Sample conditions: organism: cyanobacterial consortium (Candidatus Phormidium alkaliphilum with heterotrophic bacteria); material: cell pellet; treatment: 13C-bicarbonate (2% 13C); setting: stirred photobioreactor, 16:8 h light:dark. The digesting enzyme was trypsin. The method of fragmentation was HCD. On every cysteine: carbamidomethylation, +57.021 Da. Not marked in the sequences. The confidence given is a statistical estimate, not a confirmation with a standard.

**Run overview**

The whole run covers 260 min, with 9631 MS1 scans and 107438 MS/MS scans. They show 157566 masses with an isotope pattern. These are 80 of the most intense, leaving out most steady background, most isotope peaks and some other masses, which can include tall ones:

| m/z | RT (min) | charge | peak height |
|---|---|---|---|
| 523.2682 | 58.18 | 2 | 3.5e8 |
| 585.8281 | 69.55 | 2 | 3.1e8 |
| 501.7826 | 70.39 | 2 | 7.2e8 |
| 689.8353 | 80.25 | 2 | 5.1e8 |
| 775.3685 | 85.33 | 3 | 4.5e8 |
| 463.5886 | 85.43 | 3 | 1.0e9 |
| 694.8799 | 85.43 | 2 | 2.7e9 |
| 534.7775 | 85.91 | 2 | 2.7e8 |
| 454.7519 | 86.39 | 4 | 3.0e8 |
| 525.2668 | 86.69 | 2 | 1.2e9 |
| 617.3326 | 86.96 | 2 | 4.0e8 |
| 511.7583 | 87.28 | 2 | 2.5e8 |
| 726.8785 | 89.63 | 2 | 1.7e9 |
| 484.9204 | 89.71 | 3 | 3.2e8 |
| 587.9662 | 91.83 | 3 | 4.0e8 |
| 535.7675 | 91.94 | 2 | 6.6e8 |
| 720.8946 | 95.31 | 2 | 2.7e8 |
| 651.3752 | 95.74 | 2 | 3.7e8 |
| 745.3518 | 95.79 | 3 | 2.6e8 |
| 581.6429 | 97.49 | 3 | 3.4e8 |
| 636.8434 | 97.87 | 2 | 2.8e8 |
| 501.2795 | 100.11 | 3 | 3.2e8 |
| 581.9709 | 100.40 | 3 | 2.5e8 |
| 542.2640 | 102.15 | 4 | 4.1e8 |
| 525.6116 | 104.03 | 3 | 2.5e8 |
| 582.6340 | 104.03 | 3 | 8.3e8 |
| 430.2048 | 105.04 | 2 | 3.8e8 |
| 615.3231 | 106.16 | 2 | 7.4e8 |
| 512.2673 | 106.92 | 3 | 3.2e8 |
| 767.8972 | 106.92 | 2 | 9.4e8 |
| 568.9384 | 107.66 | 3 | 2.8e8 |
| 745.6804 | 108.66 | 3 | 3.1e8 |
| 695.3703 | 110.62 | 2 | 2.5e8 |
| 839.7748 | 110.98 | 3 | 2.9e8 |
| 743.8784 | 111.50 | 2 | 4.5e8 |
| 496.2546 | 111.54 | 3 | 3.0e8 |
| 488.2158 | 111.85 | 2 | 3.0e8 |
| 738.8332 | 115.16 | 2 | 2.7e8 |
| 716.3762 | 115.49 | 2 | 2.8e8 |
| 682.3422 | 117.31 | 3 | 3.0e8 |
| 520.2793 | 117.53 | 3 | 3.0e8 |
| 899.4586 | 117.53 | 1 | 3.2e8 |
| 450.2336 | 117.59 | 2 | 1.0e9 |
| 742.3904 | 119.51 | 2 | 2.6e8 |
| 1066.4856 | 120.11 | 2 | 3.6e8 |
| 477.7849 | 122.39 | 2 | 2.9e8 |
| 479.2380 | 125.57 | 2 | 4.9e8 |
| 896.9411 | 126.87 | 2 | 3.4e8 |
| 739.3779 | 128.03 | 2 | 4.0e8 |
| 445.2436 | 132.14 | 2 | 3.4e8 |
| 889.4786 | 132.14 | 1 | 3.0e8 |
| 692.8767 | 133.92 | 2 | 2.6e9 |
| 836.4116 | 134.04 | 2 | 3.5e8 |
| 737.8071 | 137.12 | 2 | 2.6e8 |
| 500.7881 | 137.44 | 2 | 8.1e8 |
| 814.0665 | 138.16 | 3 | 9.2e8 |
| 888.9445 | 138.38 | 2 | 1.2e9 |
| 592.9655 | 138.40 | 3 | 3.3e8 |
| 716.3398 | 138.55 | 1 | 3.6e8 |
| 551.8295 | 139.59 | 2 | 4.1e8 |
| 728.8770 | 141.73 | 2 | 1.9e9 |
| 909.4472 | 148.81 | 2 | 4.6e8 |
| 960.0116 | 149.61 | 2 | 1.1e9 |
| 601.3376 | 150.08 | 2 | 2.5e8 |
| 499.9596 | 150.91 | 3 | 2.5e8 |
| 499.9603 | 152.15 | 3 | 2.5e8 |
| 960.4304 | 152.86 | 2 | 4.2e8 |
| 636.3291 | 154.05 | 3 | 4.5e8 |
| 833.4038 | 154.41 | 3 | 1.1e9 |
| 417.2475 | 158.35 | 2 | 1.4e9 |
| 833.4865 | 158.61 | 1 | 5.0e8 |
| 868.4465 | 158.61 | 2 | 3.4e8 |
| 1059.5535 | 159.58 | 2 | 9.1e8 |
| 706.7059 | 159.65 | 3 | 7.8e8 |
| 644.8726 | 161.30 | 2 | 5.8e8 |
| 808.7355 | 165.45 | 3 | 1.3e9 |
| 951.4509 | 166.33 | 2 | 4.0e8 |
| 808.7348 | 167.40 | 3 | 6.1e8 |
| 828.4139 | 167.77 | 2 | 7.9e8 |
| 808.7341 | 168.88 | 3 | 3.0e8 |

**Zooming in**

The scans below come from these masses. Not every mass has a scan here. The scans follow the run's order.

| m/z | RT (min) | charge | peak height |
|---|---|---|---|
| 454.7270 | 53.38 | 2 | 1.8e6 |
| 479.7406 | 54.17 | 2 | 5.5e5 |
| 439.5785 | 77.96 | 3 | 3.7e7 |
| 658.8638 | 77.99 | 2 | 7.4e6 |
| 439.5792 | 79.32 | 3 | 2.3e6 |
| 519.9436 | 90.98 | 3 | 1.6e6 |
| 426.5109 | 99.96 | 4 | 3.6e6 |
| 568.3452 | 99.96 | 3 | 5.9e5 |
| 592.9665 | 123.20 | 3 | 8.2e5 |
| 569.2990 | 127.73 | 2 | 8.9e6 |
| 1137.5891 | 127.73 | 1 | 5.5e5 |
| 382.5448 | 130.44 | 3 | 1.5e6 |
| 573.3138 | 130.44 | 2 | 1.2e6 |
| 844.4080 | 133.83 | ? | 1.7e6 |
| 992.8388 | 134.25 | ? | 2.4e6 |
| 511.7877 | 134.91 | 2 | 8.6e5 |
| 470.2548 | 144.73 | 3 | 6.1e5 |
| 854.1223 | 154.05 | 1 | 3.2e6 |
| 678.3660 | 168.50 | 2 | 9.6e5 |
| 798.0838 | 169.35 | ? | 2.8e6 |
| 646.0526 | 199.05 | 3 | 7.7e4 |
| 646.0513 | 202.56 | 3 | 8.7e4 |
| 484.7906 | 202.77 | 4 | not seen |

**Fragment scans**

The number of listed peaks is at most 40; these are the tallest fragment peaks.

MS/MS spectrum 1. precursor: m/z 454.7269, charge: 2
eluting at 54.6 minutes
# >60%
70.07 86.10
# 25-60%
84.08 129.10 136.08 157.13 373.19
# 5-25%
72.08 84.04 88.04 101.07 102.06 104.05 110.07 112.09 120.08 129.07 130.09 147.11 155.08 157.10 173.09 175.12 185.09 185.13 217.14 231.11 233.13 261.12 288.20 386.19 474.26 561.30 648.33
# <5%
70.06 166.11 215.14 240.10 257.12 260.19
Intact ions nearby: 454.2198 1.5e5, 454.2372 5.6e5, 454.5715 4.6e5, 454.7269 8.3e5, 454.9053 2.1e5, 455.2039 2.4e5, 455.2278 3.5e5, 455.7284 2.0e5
Sequence: YPSSGELR (very high)
Ion assignments:
- y1, 175.12
- y2, 288.20
- y4, 474.26
- y5, 561.30
- y6, 648.33
- y7^2, 373.19
- b2, 261.12
- a2, 233.13
- internal-PS-28, 157.10
- internal-PS, 185.09
- P immonium, 70.07
- E-18 immonium, 84.04
- L/I immonium, 86.10
- E immonium, 102.06
- R-17 immonium, 112.09
- Y immonium, 136.08

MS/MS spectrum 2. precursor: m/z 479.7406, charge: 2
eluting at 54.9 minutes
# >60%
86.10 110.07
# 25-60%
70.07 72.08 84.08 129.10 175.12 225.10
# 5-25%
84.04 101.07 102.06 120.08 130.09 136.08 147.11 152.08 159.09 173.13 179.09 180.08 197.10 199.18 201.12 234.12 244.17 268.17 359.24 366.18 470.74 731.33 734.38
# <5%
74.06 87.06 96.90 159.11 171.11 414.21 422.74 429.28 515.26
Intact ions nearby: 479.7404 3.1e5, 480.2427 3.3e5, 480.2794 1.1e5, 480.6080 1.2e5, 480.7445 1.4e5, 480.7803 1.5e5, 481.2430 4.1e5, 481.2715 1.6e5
Sequence: HSPYDLAR (moderate)
Ion assignments:
- y1, 175.12
- y3, 359.24
- y6, 734.38
- b2, 225.10
- a2, 197.10
- prec-18^2, 470.74
- P immonium, 70.07
- L/I immonium, 86.10
- H immonium, 110.07
- Y immonium, 136.08

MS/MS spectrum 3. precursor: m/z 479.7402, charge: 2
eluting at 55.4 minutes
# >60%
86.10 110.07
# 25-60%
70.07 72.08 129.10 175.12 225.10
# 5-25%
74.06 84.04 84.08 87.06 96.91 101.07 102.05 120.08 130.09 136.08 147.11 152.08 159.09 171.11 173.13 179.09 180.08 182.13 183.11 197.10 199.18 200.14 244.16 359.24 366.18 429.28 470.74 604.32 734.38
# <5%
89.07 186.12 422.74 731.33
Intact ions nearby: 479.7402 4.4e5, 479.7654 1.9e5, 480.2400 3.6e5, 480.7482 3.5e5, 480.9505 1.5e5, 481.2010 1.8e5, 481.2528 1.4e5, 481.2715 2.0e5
Sequence: HSPYDLAR (moderate)
Ion assignments:
- y1, 175.12
- y3, 359.24
- y6, 734.38
- b2, 225.10
- a2, 197.10
- prec-18^2, 470.74
- P immonium, 70.07
- L/I immonium, 86.10
- H immonium, 110.07
- Y immonium, 136.08

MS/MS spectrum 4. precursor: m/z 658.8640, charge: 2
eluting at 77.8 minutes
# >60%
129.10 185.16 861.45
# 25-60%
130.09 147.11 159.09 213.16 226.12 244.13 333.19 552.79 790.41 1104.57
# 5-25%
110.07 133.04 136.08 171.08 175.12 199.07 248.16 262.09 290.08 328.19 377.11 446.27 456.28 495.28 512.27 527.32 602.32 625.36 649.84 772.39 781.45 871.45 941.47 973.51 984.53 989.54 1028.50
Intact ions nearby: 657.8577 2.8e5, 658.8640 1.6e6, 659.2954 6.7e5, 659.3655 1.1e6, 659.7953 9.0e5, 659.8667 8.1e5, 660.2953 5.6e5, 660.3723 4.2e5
Sequence: IVDKASQELWK (very high)
Ion assignments:
- y1, 147.11
- y2, 333.19
- y3, 446.27
- y6, 790.41
- y7, 861.45
- y8, 989.54
- y8^2, 495.28
- y9, 1104.57
- y9^2, 552.79
- y10^2, 602.32
- b2, 213.16
- b3, 328.19
- b4, 456.28
- b5, 527.32
- b8, 871.45
- b9, 984.53
- y1-18, 129.10
- y1-17, 130.09
- a2, 185.16
- internal-DK, 244.13
- W immonium, 159.09
Probable co-eluting peptide: CESCGVLTYTK, charge 2, m/z 659.29; its peaks: y2 248.16, b2 290.08, b3 377.11, y4 512.27, y7 781.45, y8 941.47

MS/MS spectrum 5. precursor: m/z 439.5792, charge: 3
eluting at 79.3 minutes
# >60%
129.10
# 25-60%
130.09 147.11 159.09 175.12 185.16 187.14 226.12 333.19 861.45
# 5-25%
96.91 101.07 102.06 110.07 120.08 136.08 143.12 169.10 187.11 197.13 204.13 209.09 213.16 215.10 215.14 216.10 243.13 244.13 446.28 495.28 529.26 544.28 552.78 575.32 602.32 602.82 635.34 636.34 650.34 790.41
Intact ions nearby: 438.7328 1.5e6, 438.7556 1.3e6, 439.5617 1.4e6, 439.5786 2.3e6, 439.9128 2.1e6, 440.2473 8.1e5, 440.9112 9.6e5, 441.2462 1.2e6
The same neutral mass as scan 4, at another charge. Shared peaks include that scan's y1, y2, y3, y6, y7, y8^2, y9^2 and y10^2.
Sequence: IVDKASQELWK (very high)
Ion assignments:
- y1, 147.11
- y2, 333.19
- y3, 446.28
- y4, 575.32
- y6, 790.41
- y7, 861.45
- y8^2, 495.28
- y9^2, 552.78
- y10^2, 602.32
- b2, 213.16
- y1-18, 129.10
- y1-17, 130.09
- y9-17^2, 544.28
- a2, 185.16
- internal-VD-28, 187.11
- internal-VD, 215.10
- internal-EL-28, 215.14
- internal-SQ, 216.10
- internal-EL, 243.13
- internal-DK, 244.13
- Q immonium, 101.07
- E immonium, 102.06
- W immonium, 159.09
- y10^2 iso1, 602.82

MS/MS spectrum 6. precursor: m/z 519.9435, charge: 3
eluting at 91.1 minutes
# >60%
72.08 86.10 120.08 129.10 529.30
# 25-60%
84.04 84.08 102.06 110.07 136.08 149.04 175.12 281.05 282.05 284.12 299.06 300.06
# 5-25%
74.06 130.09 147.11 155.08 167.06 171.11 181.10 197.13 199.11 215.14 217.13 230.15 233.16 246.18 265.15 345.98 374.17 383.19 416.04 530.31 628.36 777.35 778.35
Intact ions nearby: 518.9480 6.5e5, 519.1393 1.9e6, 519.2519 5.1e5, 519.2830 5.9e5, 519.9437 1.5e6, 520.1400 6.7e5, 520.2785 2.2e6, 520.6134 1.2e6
Sequence: TKEPFEPTVPGEVK (high)
Ion assignments:
- y1, 147.11
- y1^2, 74.06
- y2, 246.18
- y5, 529.30
- y5^2, 265.15
- y6, 628.36
- b2, 230.15
- y1-18, 129.10
- y1-17, 130.09
- internal-PGE, 284.12
- internal-EPF, 374.17
- internal-VPGE, 383.19
- V immonium, 72.08
- E-18 immonium, 84.04
- K-17 immonium, 84.08
- E immonium, 102.06
- F immonium, 120.08

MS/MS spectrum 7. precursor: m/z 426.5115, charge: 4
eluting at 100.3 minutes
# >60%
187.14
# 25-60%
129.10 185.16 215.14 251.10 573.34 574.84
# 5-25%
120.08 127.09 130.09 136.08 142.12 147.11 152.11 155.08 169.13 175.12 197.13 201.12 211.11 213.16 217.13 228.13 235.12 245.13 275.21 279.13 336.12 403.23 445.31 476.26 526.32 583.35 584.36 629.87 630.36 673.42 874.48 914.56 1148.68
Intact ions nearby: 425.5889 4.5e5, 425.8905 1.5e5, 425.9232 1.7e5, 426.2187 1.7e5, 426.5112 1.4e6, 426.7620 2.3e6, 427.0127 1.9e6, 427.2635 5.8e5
Sequence: LTIVQPHQIVEAVKK (very high)
Ion assignments:
- y1, 147.11
- y2, 275.21
- y4, 445.31
- y6, 673.42
- y8, 914.56
- y9^2, 526.32
- y10, 1148.68
- y10^2, 574.84
- b2, 215.14
- y1-18, 129.10
- y1-17, 130.09
- y11-17^2, 630.36
- b2-18, 197.13
- a2, 187.14
- internal-PHQI, 476.26

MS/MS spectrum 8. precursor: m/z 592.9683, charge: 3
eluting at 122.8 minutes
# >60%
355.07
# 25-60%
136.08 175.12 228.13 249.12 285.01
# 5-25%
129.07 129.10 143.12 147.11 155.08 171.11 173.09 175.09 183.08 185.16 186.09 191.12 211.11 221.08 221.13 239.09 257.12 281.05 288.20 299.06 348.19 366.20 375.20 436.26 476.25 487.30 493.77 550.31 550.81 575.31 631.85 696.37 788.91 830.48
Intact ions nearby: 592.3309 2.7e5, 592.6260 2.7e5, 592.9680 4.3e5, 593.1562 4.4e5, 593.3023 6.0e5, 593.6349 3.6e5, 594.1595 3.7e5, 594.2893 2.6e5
Sequence: EAGQEYLDRIDAQIR (very high)
Ion assignments:
- y1, 175.12
- y2, 288.20
- y4, 487.30
- y7^2, 436.26
- y8^2, 493.77
- y9^2, 550.31
- y10^2, 631.85
- y11^2, 696.37
- y13^2, 788.91
- b2-18, 183.08
- a2, 173.09
- internal-AGQ, 257.12
- Y immonium, 136.08
- y9^2 iso1, 550.81

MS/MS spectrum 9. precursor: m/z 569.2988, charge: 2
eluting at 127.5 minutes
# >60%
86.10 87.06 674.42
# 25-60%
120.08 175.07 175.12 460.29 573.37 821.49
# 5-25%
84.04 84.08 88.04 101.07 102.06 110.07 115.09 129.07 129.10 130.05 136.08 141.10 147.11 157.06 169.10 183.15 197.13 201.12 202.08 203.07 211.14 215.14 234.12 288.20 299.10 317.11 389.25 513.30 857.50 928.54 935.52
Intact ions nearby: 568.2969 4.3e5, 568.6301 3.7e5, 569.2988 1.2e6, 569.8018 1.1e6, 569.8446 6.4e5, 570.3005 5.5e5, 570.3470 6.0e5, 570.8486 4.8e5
Sequence: DSNFTLATIR (very high)
Ion assignments:
- y1, 175.12
- y2, 288.20
- y3, 389.25
- y4, 460.29
- y5, 573.37
- y6, 674.42
- y7, 821.49
- y8, 935.52
- b2, 203.07
- b3, 317.11
- b3-18, 299.10
- a1, 88.04
- a2, 175.07
- internal-TL-18, 197.13
- internal-SN, 202.08
- internal-TL, 215.14
- L/I immonium, 86.10
- N immonium, 87.06
- F immonium, 120.08

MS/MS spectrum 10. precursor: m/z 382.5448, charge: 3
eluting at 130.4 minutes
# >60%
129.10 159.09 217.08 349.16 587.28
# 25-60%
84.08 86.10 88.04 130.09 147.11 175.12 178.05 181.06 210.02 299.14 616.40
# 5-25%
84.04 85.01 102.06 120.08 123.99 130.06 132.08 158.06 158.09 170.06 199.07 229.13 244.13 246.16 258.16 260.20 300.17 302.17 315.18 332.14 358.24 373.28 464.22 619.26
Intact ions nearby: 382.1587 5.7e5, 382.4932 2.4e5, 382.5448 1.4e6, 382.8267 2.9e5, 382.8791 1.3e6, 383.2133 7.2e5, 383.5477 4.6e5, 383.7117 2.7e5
Sequence: DEWVDKILK (very high)
Ion assignments:
- y1, 147.11
- y2, 260.20
- y3, 373.28
- y5, 616.40
- y6^2, 358.24
- y1-18, 129.10
- y1-17, 130.09
- a1, 88.04
- a2, 217.08
- E-18 immonium, 84.04
- K-17 immonium, 84.08
- L/I immonium, 86.10
- E immonium, 102.06
- W immonium, 159.09

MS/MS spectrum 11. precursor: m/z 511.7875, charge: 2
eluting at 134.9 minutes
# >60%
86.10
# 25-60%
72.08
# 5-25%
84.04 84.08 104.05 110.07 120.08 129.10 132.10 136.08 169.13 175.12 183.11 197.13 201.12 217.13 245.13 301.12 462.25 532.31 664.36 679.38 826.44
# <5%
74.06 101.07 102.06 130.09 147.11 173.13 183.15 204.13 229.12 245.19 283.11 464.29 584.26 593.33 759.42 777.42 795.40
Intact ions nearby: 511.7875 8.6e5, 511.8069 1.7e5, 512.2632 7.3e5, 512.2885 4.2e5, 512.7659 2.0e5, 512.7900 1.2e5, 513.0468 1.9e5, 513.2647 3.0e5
Sequence: VPFFGLNTK (very high)
Ion assignments:
- y1, 147.11
- y5, 532.31
- y6, 679.38
- y7, 826.44
- y8^2, 462.25
- b2, 197.13
- y1-18, 129.10
- y1-17, 130.09
- a2, 169.13
- internal-PF-28, 217.13
- internal-PF, 245.13
- V immonium, 72.08
- T immonium, 74.06
- K-17 immonium, 84.08
- L/I immonium, 86.10
- F immonium, 120.08
Probable co-eluting peptide: EVMAELFGK, charge 2, m/z 512.26; its peaks: y2 204.13, b2 229.12, y4 464.29, y5 593.33, y6 664.36, y7 795.40

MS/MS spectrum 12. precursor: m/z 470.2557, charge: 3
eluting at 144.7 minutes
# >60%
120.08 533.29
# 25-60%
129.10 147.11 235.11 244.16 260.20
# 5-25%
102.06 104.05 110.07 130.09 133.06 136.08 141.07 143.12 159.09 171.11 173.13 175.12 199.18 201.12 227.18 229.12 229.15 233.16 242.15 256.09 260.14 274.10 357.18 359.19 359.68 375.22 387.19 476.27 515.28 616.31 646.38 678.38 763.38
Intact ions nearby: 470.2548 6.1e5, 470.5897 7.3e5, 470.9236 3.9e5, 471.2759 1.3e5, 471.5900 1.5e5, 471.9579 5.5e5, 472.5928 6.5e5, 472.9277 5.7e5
Sequence: MKLQDFLGTDLK (very high)
Ion assignments:
- y1, 147.11
- y2, 260.20
- y3, 375.22
- y4, 476.27
- y5, 533.29
- y6, 646.38
- b2, 260.14
- b5, 616.31
- b6, 763.38
- y1-18, 129.10
- y1-17, 130.09
- y5-18, 515.28
- internal-LG-28, 143.12
- internal-LG, 171.11
- internal-DL-28, 201.12
- internal-DL, 229.12
- internal-LQ, 242.15
- internal-GTD-18, 256.09
- internal-GTD, 274.10
- internal-LGTD, 387.19
- M immonium, 104.05
- F immonium, 120.08

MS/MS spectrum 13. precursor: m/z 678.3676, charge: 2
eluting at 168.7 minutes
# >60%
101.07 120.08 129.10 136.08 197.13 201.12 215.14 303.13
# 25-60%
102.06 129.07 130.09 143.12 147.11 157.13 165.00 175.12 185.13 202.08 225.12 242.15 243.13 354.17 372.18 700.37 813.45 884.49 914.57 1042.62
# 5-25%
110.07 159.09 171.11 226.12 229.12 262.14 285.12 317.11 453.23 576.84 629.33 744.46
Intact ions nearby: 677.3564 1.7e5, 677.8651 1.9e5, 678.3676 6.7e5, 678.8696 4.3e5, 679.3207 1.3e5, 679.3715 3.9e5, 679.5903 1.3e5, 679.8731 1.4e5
Sequence: ELEVAIATAYFK with an M+1 precursor (very high)
Ion assignments:
- y1, 147.11
- y5, 629.33
- y6, 700.37
- y7, 813.45
- y8, 884.49
- b2, 243.13
- b3, 372.18
- y1-18, 129.10
- y1-17, 130.09
- b2-18, 225.12
- b3-18, 354.17
- b4-18, 453.23
- a1, 102.06
- a2, 215.14
- internal-VA-28, 143.12
- internal-AI-28, 157.13
- internal-VA, 171.11
- internal-AI, 185.13
- internal-EV-28, 201.12
- internal-EV, 229.12
- F immonium, 120.08
- Y immonium, 136.08

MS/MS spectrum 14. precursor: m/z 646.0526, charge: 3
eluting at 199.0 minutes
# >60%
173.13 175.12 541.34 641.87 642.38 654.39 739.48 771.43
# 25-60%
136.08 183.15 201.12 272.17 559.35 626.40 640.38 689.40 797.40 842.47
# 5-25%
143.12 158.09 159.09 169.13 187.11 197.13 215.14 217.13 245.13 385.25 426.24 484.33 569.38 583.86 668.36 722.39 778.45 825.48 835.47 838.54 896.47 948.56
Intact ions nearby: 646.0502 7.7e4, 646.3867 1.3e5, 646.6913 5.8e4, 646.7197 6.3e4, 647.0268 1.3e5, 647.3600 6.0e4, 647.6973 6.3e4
Sequence: RGVLLDLLERPDLGTLR (high)
Ion assignments:
- y1, 175.12
- y5, 559.35
- y7, 771.43
- y11^2, 641.87
- b6, 654.39
- b12^2, 689.40
- y1-17, 158.09
- y5-18, 541.34
- a6, 626.40
- prec-17^3, 640.38

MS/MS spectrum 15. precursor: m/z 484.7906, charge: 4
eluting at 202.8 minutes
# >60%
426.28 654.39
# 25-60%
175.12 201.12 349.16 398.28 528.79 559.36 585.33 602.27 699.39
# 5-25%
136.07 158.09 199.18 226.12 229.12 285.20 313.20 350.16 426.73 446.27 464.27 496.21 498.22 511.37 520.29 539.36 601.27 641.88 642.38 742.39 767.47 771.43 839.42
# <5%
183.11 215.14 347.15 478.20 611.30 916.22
Same neutral mass as scan 14, at another charge, but 4 min later. Recurring here: scan 14's b6, y1, y5, y7 and y11^2.
Sequence: RGVLLDLLERPDLGTLR (very high)
Ion assignments:
- y1, 175.12
- y4, 446.27
- y5, 559.36
- y7, 771.43
- y8^2, 464.27
- y9^2, 528.79
- y10^2, 585.33
- y11^2, 641.88
- y12^2, 699.39
- b3, 313.20
- b4, 426.28
- b5, 539.36
- b6, 654.39
- b7, 767.47
- y1-17, 158.09
- a3, 285.20
- a4, 398.28
- a5, 511.37
- internal-LD-28, 201.12
- internal-TL, 215.14
- internal-LD, 229.12
- y11^2 iso1, 642.38

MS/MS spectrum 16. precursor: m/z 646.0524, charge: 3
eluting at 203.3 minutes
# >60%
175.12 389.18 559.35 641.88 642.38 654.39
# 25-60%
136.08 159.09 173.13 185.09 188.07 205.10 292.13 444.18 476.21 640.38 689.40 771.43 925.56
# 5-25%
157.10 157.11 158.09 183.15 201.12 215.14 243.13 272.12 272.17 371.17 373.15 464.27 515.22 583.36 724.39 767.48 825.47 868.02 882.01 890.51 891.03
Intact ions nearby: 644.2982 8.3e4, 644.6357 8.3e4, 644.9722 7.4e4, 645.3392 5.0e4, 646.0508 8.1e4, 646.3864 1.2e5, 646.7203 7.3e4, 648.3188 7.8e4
Same precursor as scan 14, but 4 min later. Shared peaks include that scan's b6, b12^2, y1, y5, y7 and y11^2.
Sequence: RGVLLDLLERPDLGTLR (high)
Ion assignments:
- y1, 175.12
- y5, 559.35
- y7, 771.43
- y8^2, 464.27
- y11^2, 641.88
- y16^2, 890.51
- b6, 654.39
- b7, 767.48
- b10^2, 583.36
- b12^2, 689.40
- y1-18, 157.11
- y1-17, 158.09
- y16-17^2, 882.01
- prec-17^3, 640.38
- y11^2 iso1, 642.38

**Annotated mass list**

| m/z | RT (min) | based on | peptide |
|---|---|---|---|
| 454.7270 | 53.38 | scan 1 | YPSSGELR |
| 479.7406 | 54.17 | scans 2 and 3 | HSPYDLAR (uncertain) |
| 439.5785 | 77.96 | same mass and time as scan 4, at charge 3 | IVDKASQELWK |
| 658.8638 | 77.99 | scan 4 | IVDKASQELWK |
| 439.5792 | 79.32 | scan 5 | IVDKASQELWK |
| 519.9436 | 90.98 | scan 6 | TKEPFEPTVPGEVK |
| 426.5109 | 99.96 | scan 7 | LTIVQPHQIVEAVKK |
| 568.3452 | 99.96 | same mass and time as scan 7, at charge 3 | LTIVQPHQIVEAVKK |
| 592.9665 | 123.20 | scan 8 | EAGQEYLDRIDAQIR |
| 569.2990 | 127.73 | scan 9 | DSNFTLATIR |
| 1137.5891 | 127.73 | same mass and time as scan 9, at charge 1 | DSNFTLATIR |
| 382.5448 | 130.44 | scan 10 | DEWVDKILK |
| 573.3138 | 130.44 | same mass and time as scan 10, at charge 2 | DEWVDKILK |
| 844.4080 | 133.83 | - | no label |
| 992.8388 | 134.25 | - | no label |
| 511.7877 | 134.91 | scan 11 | VPFFGLNTK |
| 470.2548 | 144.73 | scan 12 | MKLQDFLGTDLK |
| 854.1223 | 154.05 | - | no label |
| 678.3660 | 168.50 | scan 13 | ELEVAIATAYFK with an M+1 precursor |
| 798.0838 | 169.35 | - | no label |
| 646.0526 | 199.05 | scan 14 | RGVLLDLLERPDLGTLR |
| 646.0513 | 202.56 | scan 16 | RGVLLDLLERPDLGTLR |
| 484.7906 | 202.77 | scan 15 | RGVLLDLLERPDLGTLR |